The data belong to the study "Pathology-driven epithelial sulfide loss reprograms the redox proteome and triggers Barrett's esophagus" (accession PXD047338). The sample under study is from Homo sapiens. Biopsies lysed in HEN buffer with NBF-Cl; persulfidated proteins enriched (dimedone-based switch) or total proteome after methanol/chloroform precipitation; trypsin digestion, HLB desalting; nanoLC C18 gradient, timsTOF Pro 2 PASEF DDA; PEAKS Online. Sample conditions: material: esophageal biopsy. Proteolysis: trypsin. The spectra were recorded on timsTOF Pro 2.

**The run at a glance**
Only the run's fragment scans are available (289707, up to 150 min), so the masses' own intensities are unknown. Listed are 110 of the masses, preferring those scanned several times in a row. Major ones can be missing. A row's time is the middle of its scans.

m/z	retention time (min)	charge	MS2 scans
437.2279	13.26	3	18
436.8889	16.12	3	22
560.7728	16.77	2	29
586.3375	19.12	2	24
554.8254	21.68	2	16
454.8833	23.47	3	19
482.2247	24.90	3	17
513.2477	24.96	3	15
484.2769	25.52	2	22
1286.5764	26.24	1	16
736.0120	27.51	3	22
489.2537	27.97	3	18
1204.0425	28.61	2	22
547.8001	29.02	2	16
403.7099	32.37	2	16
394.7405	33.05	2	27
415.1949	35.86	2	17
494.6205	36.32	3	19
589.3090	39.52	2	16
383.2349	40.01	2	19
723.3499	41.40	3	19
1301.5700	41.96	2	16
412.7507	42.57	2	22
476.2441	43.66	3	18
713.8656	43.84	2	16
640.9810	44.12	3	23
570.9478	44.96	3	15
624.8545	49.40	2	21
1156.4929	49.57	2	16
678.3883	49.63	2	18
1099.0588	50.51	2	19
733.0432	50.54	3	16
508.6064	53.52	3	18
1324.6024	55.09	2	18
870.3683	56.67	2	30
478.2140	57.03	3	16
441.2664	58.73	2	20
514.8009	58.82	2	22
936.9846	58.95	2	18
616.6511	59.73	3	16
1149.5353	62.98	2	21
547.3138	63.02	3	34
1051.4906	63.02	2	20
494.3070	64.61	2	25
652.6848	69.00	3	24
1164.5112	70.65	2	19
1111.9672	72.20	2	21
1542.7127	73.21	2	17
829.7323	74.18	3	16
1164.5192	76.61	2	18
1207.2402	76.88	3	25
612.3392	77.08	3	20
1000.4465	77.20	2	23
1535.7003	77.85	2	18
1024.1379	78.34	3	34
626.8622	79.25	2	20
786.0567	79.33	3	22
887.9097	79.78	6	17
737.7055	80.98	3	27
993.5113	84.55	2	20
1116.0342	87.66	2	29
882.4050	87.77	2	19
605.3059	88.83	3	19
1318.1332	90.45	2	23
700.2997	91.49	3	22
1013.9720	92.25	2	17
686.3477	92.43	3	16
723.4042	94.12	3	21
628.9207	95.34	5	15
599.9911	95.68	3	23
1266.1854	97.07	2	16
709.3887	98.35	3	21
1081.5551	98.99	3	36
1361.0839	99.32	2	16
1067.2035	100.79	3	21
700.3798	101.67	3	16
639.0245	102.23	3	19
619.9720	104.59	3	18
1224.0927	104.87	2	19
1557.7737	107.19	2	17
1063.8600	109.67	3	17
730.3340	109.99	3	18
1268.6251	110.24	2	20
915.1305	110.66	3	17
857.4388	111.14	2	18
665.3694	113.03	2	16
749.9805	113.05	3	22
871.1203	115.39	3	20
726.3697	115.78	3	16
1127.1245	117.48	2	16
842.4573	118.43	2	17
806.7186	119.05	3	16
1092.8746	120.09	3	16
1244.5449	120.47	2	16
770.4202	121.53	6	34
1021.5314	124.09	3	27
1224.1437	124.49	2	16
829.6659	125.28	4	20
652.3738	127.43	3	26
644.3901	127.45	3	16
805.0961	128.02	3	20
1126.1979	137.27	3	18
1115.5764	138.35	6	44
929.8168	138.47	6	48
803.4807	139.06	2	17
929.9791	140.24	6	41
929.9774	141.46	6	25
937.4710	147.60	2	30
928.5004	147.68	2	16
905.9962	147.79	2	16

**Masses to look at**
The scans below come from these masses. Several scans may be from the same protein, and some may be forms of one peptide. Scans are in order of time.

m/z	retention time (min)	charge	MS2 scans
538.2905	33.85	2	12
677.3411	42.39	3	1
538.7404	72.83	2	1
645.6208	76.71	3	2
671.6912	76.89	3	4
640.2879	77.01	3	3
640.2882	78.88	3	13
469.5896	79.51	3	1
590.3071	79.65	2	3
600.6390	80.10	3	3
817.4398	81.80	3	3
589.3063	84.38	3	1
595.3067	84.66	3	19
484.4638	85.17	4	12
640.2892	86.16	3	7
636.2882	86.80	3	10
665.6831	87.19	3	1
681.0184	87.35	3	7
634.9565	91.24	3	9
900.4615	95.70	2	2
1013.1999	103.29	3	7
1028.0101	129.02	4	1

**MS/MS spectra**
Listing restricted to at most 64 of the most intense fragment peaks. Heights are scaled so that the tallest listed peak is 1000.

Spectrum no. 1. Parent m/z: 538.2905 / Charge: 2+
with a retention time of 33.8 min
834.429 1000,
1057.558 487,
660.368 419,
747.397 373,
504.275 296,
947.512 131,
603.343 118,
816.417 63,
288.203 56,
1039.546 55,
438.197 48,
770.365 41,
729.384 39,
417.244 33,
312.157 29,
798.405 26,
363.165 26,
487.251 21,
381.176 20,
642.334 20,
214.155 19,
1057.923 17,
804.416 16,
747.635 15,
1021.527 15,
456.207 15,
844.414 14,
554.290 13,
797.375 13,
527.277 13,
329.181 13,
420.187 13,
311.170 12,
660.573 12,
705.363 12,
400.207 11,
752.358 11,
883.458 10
Best match: QLSSGVSEIR
Reliability: near certain
Interpreted peaks:
  214.16 a_2
  288.20 y_2
  311.17 b_3-H2O
  312.16 b_3-NH3
  329.18 b_3
  417.24 y_3
  456.21 b_5-NH3
  487.25 y_4-NH3
  504.28 y_4
  554.29 b_6-H2O
  603.34 y_5
  660.37 y_6
  729.38 y_7-H2O
  747.40 y_7
  770.37 b_8-H2O
  816.42 y_8-H2O
  834.43 y_8
  947.51 y_9

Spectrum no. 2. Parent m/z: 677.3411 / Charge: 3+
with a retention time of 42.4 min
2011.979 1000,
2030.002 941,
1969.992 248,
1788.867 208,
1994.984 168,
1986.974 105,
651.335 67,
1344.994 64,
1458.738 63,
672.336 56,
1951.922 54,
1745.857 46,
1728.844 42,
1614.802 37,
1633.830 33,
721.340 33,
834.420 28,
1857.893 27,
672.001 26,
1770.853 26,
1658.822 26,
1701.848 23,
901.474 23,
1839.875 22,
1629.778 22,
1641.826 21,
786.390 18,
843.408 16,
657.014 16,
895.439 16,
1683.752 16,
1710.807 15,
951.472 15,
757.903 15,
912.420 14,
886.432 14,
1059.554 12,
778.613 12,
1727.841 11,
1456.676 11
Best match: QLSSGVSEIRHTADRW(+31.99)R
Reliability: long shot
Interpreted peaks:
  721.34 y_11-NH3²⁺
  886.43 y_15-NH3²⁺
  901.47 b_9
  951.47 y_16²⁺
  1458.74 y_11
  1614.80 y_13
  1701.85 y_14
  1770.85 y_15-H2O
  1788.87 y_15

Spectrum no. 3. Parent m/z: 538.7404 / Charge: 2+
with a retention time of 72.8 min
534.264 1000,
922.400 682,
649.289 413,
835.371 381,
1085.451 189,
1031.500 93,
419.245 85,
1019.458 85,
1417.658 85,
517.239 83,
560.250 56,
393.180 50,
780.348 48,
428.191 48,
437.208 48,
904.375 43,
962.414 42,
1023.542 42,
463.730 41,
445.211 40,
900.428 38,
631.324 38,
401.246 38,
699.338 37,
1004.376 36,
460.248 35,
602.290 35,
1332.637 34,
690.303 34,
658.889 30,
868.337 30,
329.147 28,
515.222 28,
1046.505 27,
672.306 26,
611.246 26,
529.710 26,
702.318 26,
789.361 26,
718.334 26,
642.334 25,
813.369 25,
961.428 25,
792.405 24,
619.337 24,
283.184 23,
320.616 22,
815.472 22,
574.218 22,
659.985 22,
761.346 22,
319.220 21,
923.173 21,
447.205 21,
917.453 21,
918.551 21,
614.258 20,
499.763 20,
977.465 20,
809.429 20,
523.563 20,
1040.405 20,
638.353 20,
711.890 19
Best match: GPSWDPFRD
Reliability: near certain
Interpreted peaks:
  428.19 b_4
  437.21 y_3
  517.24 y_4-NH3
  534.26 y_4
  649.29 y_5
  835.37 y_6
  922.40 y_7
  1019.46 y_8

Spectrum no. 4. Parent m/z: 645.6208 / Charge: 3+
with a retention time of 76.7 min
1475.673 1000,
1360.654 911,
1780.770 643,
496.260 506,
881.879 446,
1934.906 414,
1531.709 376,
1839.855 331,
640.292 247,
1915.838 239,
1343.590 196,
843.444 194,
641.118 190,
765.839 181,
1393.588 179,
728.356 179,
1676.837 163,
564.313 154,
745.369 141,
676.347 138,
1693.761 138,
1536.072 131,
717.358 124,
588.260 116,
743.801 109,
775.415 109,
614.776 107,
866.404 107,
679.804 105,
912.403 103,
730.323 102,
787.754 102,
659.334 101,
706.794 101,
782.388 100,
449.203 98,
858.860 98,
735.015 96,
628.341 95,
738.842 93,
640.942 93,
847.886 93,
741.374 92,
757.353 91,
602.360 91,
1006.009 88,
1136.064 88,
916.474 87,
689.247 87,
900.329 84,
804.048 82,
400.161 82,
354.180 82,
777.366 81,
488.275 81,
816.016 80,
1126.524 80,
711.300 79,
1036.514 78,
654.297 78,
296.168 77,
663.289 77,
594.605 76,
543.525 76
Best match: GPSW(+31.99)DPFRDWYPHSR
Reliability: toss-up
Interpreted peaks:
  496.26 y_4
  659.33 y_5
  711.30 b_11-H2O²⁺
  881.88 y_13-H2O²⁺
  1360.65 y_10
  1475.67 y_11
  1693.76 y_12
  1780.77 y_13

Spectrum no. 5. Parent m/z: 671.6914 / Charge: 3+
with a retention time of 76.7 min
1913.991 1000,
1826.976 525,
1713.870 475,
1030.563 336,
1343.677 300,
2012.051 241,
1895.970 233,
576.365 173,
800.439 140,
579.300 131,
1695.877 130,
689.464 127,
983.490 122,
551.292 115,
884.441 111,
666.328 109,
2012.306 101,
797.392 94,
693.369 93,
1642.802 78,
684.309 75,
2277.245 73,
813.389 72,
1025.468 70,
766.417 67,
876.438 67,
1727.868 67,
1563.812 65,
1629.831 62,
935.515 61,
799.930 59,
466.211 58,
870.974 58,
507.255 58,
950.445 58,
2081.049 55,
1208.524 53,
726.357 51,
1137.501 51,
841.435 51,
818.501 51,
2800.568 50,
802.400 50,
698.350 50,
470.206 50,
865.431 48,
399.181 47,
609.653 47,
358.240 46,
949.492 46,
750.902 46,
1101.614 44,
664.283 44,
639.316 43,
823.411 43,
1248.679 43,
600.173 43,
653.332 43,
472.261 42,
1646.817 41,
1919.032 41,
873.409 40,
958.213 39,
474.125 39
Best match: VSLDVNHFAPDELTVKTK
Reliability: near certain
Interpreted peaks:
  358.24 y_3-H2O
  576.37 y_5
  689.46 y_6
  693.37 y_12²⁺
  799.93 y_14²⁺
  818.50 y_7
  983.49 b_9
  1030.56 y_9
  1101.61 y_10
  1248.68 y_11
  1695.88 y_15-H2O
  1713.87 y_15
  1826.98 y_16
  1895.97 y_17-H2O
  1913.99 y_17

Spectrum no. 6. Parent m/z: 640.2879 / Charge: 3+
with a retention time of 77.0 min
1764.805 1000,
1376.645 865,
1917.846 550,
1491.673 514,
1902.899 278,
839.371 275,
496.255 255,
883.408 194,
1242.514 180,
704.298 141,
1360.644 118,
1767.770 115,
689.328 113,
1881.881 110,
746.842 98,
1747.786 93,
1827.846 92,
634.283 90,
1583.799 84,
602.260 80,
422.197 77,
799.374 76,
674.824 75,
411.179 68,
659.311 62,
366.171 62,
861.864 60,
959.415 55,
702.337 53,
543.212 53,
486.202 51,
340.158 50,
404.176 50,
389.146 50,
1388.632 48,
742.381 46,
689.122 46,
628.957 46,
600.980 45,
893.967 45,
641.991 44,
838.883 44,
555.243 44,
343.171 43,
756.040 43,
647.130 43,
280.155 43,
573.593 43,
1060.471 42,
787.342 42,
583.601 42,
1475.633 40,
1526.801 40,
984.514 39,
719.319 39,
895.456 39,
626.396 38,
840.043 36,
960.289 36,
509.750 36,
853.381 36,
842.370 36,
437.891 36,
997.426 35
Best match: unassigned

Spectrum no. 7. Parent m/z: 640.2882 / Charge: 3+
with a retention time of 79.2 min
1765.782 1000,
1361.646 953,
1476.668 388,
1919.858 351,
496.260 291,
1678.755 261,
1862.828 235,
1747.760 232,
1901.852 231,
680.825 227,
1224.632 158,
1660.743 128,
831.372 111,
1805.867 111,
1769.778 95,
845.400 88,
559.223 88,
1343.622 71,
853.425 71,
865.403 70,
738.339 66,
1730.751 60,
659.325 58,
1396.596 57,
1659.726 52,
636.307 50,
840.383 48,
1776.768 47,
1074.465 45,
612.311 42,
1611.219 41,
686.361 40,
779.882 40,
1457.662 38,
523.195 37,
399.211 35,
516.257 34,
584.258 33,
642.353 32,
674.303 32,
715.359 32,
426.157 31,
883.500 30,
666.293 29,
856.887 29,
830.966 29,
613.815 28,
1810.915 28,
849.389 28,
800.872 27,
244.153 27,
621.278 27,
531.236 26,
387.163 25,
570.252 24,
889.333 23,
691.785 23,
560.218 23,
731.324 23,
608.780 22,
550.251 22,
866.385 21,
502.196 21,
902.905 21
Best match: GP(+15.99)SWDPFRDWYPHSR
Reliability: toss-up
Other contenders: GPSW(+15.99)DPFRDWYPHSR, long shot
Interpreted peaks (top candidate):
  399.21 y_3
  496.26 y_4
  550.25 y_8-NH3²⁺
  559.22 b_5
  621.28 y_14³⁺
  659.33 y_5
  680.83 y_10²⁺
  738.34 y_11²⁺
  831.37 y_12²⁺
  845.40 y_6
  866.39 y_13-NH3²⁺
  1074.47 b_9
  1343.62 y_10-NH3
  1457.66 y_11-H2O
  1730.75 y_13-H2O

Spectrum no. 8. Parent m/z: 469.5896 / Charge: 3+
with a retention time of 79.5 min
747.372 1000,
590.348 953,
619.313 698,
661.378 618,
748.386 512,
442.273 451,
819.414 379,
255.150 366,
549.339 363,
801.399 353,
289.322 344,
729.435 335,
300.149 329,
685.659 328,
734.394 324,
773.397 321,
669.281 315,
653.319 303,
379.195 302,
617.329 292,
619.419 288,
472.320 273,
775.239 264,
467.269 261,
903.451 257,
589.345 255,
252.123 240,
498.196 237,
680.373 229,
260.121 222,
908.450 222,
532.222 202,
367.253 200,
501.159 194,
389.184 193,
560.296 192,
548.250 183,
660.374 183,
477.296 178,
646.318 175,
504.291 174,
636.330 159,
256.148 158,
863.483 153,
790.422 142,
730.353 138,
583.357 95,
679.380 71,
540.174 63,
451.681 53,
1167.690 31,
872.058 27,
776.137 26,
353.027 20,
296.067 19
Best match: SRLFDQAFGLPR
Reliability: likely
Interpreted peaks:
  442.27 y_4
  504.29 b_4
  589.35 y_5
  619.31 b_5
  660.37 y_6
  730.35 b_6-NH3
  747.37 b_6
  801.40 b_7-NH3
  903.45 y_8

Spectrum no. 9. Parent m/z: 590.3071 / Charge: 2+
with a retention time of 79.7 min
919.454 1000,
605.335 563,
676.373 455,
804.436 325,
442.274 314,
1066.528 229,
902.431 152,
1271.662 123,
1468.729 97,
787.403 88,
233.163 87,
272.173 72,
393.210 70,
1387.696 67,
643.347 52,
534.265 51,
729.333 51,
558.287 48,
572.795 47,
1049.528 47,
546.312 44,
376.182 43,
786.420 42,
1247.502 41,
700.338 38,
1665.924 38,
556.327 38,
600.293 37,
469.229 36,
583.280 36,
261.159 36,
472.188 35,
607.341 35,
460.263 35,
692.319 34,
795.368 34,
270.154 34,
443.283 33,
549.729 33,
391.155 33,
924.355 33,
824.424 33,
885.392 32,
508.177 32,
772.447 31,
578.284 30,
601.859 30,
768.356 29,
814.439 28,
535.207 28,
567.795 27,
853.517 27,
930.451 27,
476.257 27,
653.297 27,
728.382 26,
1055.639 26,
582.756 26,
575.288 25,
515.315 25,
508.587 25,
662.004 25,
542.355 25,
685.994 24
Best match: unknown

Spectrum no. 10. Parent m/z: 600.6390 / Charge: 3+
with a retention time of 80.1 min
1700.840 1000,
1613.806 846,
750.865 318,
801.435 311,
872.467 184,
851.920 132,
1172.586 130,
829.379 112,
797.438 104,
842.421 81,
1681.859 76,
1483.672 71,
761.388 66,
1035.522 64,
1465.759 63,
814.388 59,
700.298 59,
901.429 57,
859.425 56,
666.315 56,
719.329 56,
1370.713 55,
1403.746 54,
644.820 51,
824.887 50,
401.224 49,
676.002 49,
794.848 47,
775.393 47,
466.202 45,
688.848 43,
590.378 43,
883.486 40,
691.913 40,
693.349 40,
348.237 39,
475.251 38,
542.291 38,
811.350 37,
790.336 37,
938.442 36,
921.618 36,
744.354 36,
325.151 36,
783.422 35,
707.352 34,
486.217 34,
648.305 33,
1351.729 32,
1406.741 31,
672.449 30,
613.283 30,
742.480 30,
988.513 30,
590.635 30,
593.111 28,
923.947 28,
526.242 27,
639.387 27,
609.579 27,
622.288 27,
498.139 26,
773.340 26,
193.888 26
Best match: VSLDVNH(+15.99)FAPDELTVK
Reliability: long shot
Interpreted peaks:
  693.35 y_12²⁺
  750.87 y_13²⁺
  783.42 y_7-H2O
  801.44 y_7
  872.47 y_8
  1172.59 y_10
  1613.81 y_14
  1700.84 y_15

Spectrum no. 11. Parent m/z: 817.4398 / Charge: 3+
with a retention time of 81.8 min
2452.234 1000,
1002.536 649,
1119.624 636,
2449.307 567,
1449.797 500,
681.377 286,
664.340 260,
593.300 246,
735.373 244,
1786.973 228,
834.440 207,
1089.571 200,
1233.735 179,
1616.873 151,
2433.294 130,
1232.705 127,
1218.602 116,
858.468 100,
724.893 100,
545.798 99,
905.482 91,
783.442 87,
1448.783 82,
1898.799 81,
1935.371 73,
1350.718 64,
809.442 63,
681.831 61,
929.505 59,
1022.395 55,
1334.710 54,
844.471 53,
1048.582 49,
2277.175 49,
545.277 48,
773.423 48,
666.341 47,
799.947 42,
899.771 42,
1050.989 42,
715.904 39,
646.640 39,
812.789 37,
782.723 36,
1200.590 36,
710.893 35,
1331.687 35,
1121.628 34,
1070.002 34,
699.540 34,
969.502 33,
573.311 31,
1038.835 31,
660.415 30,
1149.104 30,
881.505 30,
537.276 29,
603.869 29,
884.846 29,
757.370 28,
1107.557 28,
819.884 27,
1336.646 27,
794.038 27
Best match: PGYVRPLPPAAIESPAVAAPAYSR
Reliability: near certain
Interpreted peaks:
  545.28 y_11²⁺
  573.31 b_5
  593.30 y_5
  664.34 y_6
  666.34 y_13²⁺
  681.38 b_13²⁺
  724.89 b_14²⁺
  735.37 y_7
  773.42 b_15²⁺
  783.44 b_7
  834.44 y_8
  858.47 b_17²⁺
  905.48 y_9
  929.51 b_19²⁺
  1002.54 y_10
  1048.58 b_10
  1089.57 y_11
  1119.62 b_11
  1200.59 y_12-H2O
  1218.60 y_12
  1232.71 b_12
  1331.69 y_13
  1448.78 b_14
  1616.87 b_16
  1786.97 b_18

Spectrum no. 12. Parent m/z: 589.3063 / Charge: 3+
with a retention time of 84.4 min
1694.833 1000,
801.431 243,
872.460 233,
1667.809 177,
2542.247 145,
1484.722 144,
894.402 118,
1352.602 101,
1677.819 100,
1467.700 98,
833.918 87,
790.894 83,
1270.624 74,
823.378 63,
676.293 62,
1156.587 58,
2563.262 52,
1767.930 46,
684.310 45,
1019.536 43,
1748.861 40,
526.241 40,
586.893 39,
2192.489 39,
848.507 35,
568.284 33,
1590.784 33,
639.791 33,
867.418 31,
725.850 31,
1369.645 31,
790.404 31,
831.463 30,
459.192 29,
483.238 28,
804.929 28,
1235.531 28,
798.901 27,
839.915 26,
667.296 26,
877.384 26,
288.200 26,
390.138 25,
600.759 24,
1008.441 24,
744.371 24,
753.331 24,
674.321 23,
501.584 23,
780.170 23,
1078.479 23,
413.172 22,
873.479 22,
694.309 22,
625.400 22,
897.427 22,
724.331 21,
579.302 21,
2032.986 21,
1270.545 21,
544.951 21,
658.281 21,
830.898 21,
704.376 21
Best match: VSLD(-18.01)VNHFAPDELTVK
Reliability: toss-up
Other contenders: VS(-18.01)LDVNHFAPDELTVK, long shot
Interpreted peaks (top candidate):
  483.24 b_9²⁺
  704.38 y_6
  790.40 y_14²⁺
  801.43 y_7
  833.92 y_15²⁺
  872.46 y_8
  1019.54 y_9
  1156.59 y_10
  1270.62 y_11

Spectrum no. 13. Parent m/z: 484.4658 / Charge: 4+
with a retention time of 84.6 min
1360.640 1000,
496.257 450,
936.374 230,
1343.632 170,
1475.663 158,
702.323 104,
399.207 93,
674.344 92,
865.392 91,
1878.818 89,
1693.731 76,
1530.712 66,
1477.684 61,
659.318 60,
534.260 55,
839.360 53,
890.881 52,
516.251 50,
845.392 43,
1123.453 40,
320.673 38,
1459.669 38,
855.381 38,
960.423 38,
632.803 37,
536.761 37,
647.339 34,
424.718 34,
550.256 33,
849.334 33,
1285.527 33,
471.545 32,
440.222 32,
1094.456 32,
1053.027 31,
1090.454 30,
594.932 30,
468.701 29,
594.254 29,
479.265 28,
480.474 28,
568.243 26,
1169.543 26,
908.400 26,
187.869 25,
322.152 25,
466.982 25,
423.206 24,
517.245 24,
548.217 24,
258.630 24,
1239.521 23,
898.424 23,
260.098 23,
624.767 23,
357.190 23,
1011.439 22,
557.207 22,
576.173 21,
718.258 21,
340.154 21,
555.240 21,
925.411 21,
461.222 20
Best match: GPSW(+31.99)DPFRDWYPHSR
Reliability: very likely
Interpreted peaks:
  399.21 y_3
  423.21 y_6²⁺
  496.26 y_4
  516.25 int(DPFR)
  550.26 y_8-NH3²⁺
  594.25 y_13³⁺
  659.32 y_5
  702.32 int(PFRDW)
  845.39 y_6
  865.39 int(PFRDWY)
  890.88 y_13²⁺
  960.42 y_7
  1090.45 b_9
  1343.63 y_10-NH3
  1360.64 y_10
  1475.66 y_11
  1693.73 y_12

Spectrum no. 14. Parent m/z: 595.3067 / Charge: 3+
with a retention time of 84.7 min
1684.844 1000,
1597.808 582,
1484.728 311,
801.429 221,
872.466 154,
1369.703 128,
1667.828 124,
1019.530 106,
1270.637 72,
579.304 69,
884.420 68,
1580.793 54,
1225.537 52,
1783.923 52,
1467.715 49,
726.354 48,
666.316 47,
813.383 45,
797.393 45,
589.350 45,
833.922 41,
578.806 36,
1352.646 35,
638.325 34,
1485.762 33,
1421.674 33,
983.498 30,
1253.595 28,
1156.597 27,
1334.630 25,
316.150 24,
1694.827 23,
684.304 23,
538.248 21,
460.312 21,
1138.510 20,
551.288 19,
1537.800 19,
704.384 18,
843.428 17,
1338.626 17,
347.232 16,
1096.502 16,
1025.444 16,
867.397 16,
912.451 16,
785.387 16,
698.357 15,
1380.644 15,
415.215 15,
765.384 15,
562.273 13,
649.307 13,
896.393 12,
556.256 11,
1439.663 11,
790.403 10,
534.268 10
Against scan 5, the neutral mass is about 229.15 Da lighter. Shared peaks include scan 5's b_9. Moved by the same mass, divided by the ion's charge: that scan's y_6 to 460.31 (y_4 here), y_7 to 589.35 (y_5 here), y_10 to 872.47 (y_8 here), y_11 to 1019.53 (y_9 here), y_12²⁺ to 578.81 (y_10²⁺ here).
Best match: VSLDVNHFAPDELTVK
Reliability: near certain
Interpreted peaks:
  316.15 int(SLD)
  347.23 y_3
  415.22 b_4
  460.31 y_4
  556.26 int(PDELT)
  578.81 y_10²⁺
  589.35 y_5
  704.38 y_6
  765.38 b_7
  790.40 y_14-H2O²⁺
  801.43 y_7
  833.92 y_15-H2O²⁺
  872.47 y_8
  912.45 b_8
  983.50 b_9
  1019.53 y_9
  1156.60 y_10
  1253.60 y_11-NH3
  1270.64 y_11
  1369.70 y_12
  1467.72 y_13-NH3
  1484.73 y_13
  1580.79 y_14-NH3
  1597.81 y_14
  1667.83 y_15-NH3
  1684.84 y_15
  1783.92 precursor

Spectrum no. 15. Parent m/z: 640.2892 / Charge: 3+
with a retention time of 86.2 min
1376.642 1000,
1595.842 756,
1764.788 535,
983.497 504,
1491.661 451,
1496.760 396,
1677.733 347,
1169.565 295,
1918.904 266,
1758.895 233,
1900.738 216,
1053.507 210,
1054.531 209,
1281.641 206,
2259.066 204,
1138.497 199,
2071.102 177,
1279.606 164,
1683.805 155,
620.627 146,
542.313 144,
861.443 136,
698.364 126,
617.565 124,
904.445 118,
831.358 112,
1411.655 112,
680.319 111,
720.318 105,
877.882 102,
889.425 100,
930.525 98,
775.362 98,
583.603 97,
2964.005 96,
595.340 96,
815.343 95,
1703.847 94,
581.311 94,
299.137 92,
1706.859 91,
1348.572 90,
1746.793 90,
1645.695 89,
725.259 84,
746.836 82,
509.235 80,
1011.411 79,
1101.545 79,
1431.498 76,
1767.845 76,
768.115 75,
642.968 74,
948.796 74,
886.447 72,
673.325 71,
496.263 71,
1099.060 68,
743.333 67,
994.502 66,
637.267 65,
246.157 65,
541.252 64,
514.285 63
Best match: GPSWDPFRDW(+15.99)YPHSR
Reliability: long shot
Other contenders: GPSWDP(+15.99)FRDWYPHSR, long shot
Interpreted peaks (top candidate):
  496.26 y_4
  637.27 int(RDW(+15.99)Y)
  680.32 y_10-NH3²⁺
  1279.61 y_9
  1376.64 y_10
  1491.66 y_11
  1677.73 y_12
  1746.79 y_13-H2O
  1764.79 y_13

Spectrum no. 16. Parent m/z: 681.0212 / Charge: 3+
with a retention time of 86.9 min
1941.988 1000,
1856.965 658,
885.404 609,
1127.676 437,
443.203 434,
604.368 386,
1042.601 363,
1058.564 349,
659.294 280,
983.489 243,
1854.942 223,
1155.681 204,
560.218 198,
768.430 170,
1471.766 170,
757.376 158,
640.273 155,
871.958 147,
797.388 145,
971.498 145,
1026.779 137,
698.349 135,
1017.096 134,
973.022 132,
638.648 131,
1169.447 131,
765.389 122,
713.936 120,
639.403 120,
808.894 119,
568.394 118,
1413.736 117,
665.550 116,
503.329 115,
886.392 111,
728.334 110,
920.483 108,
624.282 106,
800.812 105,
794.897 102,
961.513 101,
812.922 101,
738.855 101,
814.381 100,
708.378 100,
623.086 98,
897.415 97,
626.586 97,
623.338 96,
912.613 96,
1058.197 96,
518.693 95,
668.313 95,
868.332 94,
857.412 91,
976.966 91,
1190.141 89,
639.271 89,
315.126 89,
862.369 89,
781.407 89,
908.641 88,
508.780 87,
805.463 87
Best match: VSLDVNHFAPDELTVK(+27.99)TK
Reliability: long shot
Other contenders: VSLDVNHFAPDELTVKTK(+27.99), long shot
Interpreted peaks (top candidate):
  604.37 y_5
  765.39 b_7
  961.51 y_8
  971.50 y_17²⁺
  983.49 b_9
  1058.56 y_9
  1413.74 y_12
  1854.94 y_16
  1941.99 y_17

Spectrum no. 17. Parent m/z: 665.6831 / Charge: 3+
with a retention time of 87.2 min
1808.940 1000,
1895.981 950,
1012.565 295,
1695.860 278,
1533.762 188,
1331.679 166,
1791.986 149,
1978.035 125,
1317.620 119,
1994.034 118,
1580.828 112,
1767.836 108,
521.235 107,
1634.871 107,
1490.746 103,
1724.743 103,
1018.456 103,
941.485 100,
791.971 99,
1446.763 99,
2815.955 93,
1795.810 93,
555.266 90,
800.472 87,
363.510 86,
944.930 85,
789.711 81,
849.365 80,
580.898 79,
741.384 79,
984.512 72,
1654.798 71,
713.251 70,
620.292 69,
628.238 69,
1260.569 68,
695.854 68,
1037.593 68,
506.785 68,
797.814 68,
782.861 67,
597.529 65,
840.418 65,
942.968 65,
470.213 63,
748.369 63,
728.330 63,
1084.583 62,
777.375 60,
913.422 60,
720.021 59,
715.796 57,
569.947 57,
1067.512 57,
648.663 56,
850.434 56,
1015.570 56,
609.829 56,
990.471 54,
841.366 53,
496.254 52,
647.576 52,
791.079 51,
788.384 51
Best match: VSLDVNHFAPDELTVKT(-18.01)K
Reliability: long shot
Other contenders: VSLDVNHFAPDELT(-18.01)VKTK, long shot; VSLDVNHFAPDE(-18.01)LTVKTK, long shot
Interpreted peaks (top candidate):
  470.21 int(NHFA)
  506.79 y_9²⁺
  741.38 y_13²⁺
  748.37 b_7-NH3
  800.47 y_7
  1012.57 y_9
  1580.83 y_14
  1695.86 y_15
  1808.94 y_16
  1895.98 y_17

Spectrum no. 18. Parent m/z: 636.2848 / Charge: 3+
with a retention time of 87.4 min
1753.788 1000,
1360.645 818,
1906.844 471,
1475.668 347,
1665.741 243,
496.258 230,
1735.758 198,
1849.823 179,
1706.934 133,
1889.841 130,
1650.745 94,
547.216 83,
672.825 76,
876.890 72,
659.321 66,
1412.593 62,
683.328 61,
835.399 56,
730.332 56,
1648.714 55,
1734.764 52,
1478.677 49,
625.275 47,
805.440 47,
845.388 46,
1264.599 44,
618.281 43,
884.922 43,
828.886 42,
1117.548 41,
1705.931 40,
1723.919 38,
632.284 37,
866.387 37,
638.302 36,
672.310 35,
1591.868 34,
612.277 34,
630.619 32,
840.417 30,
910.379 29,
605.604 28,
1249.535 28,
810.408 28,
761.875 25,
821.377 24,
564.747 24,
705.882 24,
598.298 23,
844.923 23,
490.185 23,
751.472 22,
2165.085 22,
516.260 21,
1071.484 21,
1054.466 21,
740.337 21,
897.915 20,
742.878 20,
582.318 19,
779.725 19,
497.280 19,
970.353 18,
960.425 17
Compared with scan 13, the neutral mass is about 28.00 Da lighter. The peaks in common include that scan's y_4, y_5, y_7, y_10 and y_11. Shifted by that mass, divided by the ion's charge: scan 13's y_12 to 1665.74, y_13²⁺ to 876.89.
Best match: GPSW(+3.99)DPFRDWYPHSR
Reliability: very likely
Interpreted peaks:
  496.26 y_4
  659.32 y_5
  672.31 y_10-NH3²⁺
  876.89 y_13²⁺
  960.43 y_7
  1360.65 y_10
  1475.67 y_11
  1648.71 y_12-NH3
  1665.74 y_12
  1734.76 y_13-H2O
  1735.76 y_13-NH3
  1849.82 y_14
  1906.84 precursor

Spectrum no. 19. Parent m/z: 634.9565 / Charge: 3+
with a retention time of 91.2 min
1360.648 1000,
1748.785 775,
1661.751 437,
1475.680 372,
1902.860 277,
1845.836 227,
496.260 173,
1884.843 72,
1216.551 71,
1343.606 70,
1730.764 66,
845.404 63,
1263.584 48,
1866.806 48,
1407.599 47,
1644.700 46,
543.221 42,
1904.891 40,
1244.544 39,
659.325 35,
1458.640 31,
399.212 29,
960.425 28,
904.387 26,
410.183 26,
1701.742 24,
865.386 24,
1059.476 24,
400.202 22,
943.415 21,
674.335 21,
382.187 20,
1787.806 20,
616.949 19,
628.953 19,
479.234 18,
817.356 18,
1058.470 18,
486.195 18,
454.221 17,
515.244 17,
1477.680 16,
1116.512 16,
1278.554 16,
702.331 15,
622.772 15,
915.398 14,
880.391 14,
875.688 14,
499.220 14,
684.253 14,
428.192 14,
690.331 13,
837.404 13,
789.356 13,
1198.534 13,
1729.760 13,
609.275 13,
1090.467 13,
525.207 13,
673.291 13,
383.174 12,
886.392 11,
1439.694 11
Relative to scan 18, this peptide measures about 3.98 Da lighter. The peaks in common include that scan's y_4, y_5, y_7, y_10 and y_11. Shifted by that mass: scan 18's y_12 to 1661.75, y_14 to 1845.84.
Best match: GPSWDPFRDWYPHSR
Reliability: near certain
Interpreted peaks:
  382.19 y_3-NH3
  399.21 y_3
  410.18 b_4-H2O
  428.19 b_4
  479.23 y_4-NH3
  486.20 int(PSWD)
  496.26 y_4
  525.21 b_5-H2O
  543.22 b_5
  622.77 b_10²⁺
  628.95 precursor-H2O³⁺
  659.33 y_5
  702.33 int(PFRDW)
  845.40 y_6
  943.42 y_7-NH3
  960.43 y_7
  1058.47 b_9
  1116.51 y_8
  1216.55 a_10
  1244.54 b_10
  1263.58 y_9
  1343.61 y_10-NH3
  1360.65 y_10
  1407.60 b_11
  1458.64 y_11-NH3
  1475.68 y_11
  1661.75 y_12
  1730.76 y_13-H2O
  1748.79 y_13
  1845.84 y_14
  1902.86 precursor

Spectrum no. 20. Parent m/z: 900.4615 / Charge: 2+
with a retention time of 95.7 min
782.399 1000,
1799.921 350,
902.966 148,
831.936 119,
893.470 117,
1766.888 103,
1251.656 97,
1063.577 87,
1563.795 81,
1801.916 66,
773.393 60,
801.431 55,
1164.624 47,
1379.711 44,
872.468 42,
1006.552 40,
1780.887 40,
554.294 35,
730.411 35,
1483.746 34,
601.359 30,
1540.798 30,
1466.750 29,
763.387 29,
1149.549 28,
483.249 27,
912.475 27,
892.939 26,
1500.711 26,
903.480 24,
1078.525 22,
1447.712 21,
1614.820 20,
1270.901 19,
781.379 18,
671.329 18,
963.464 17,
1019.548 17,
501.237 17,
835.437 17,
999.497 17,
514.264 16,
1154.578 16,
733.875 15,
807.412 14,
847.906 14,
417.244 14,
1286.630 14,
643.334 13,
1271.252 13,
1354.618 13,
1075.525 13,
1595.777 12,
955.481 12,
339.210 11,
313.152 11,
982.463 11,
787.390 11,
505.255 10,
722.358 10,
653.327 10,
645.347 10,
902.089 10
Best match: VSLDVNH(+15.99)FAPDELTVK
Reliability: toss-up
Interpreted peaks:
  781.38 b_7
  801.43 y_7
  807.41 y_14²⁺
  872.47 y_8
  982.46 b_9-NH3
  999.50 b_9
  1019.55 y_9
  1078.53 b_10-H2O
  1154.58 y_10-H2O
  1286.63 y_11
  1500.71 y_13
  1595.78 y_14-H2O

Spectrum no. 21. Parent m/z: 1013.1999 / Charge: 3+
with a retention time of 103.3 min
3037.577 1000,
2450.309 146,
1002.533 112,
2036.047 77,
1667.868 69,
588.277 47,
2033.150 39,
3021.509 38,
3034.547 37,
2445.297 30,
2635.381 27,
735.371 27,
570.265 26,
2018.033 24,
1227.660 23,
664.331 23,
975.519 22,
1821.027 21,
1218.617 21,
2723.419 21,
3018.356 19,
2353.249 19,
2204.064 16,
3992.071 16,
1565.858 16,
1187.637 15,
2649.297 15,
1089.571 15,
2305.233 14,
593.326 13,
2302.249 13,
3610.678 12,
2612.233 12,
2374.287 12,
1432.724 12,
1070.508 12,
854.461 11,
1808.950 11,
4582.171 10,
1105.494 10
Compared with scan 11, the neutral mass is about 587.28 Da heavier. Recurring here: that scan's y_6, y_7, y_10, y_11 and y_12. Shifted by that mass: scan 11's b_14 to 2036.05 (b_20 here), b_18 to 2374.29 (b_24 here).
Best match: LGGSSWPGYVRPLPPAAIESPAVAAPAYSR
Reliability: very likely
Interpreted peaks:
  570.27 b_6-H2O
  588.28 b_6
  664.33 y_6
  735.37 y_7
  1002.53 y_10
  1089.57 y_11
  1187.64 b_24²⁺
  1218.62 y_12
  1667.87 y_17
  2018.03 b_20-H2O
  2036.05 b_20
  2353.25 y_23
  2374.29 b_24
  2445.30 b_25
  2450.31 y_24
  2723.42 y_26
  3037.58 precursor

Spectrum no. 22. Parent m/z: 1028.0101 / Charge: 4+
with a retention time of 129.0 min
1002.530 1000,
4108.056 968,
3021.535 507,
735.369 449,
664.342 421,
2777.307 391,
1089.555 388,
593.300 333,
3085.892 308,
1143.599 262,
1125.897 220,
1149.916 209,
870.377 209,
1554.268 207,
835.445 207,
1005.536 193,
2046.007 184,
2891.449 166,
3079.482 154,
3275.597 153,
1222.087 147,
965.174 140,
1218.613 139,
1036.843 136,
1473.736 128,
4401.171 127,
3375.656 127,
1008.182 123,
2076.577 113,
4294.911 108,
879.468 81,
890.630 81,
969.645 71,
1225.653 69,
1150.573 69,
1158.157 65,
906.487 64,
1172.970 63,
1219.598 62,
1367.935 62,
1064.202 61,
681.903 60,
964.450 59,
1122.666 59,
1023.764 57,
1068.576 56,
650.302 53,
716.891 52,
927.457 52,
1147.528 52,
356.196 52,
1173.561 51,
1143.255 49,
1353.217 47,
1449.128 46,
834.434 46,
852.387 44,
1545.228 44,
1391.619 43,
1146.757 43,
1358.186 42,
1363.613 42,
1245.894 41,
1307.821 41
Best match: LPEEWSQW(+15.99)LGGSSWPGYVRPLPPAAIESPAVAAPAYSR
Reliability: long shot
Other contenders: LPEEWSQWLGGSSW(+15.99)PGYVRPLPPAAIESPAVAAPAYSR, long shot
Interpreted peaks (top candidate):
  593.30 y_5
  664.34 y_6
  735.37 y_7
  834.43 y_8
  852.39 b_7-H2O
  870.38 b_7
  879.47 y_25³⁺
  1002.53 y_10
  1023.76 precursor-NH3⁴⁺
  1089.56 y_11
  1218.61 y_12
  1225.65 y_24²⁺
  1353.22 y_26-H2O²⁺
  1473.74 y_15
  1545.23 b_28-H2O²⁺
  1554.27 b_28²⁺
  2891.45 b_26
  3275.60 b_30

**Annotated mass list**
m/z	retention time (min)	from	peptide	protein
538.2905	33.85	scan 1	QLSSGVSEIR	HSPB1
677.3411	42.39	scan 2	QLSSGVSEIRHTADRW(+31.99)R (only a guess)	HSPB1, if the peptide is right
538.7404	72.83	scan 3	GPSWDPFRD	HSPB1
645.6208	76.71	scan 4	GPSW(+31.99)DPFRDWYPHSR (only a guess)	HSPB1, if the peptide is right
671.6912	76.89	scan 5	VSLDVNHFAPDELTVKTK	HSPB1
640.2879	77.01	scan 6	not assigned	-
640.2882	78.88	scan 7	GP(+15.99)SWDPFRDWYPHSR (uncertain)	HSPB1, if the peptide is right
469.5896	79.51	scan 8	SRLFDQAFGLPR (uncertain)	HSPB1, if the peptide is right
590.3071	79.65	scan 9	not assigned	-
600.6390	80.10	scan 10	VSLDVNH(+15.99)FAPDELTVK (only a guess)	HSPB1, if the peptide is right
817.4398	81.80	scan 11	PGYVRPLPPAAIESPAVAAPAYSR	HSPB1
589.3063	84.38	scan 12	VSLD(-18.01)VNHFAPDELTVK (site uncertain)	HSPB1
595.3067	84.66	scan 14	VSLDVNHFAPDELTVK	HSPB1
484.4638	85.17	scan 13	GPSW(+31.99)DPFRDWYPHSR	HSPB1
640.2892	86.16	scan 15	GPSWDPFRDW(+15.99)YPHSR (only a guess)	HSPB1, if the peptide is right
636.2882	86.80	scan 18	GPSW(+3.99)DPFRDWYPHSR	HSPB1
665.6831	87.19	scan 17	VSLDVNHFAPDELTVKT(-18.01)K (only a guess)	HSPB1, if the peptide is right
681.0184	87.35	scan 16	VSLDVNHFAPDELTVK(+27.99)TK (only a guess)	HSPB1, if the peptide is right
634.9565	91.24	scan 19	GPSWDPFRDWYPHSR	HSPB1
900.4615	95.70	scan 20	VSLDVNH(+15.99)FAPDELTVK (only a guess)	HSPB1, if the peptide is right
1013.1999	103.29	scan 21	LGGSSWPGYVRPLPPAAIESPAVAAPAYSR	HSPB1
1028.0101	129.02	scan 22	LPEEWSQW(+15.99)LGGSSWPGYVRPLPPAAIESPAVAAPAYSR (only a guess)	HSPB1, if the peptide is right

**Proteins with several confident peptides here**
- Scans 1, 3, 5, 11, 12, 13, 14, 18, 19 and 21: 7 peptides of Heat shock protein beta-1 (HSPB1, P04792). These scans cover residues 13-27, 46-75, 80-89 and 97-114 of its 205 residues. Scans 2, 4, 7, 8, 10, 15, 16, 17, 20 and 22 may belong here too.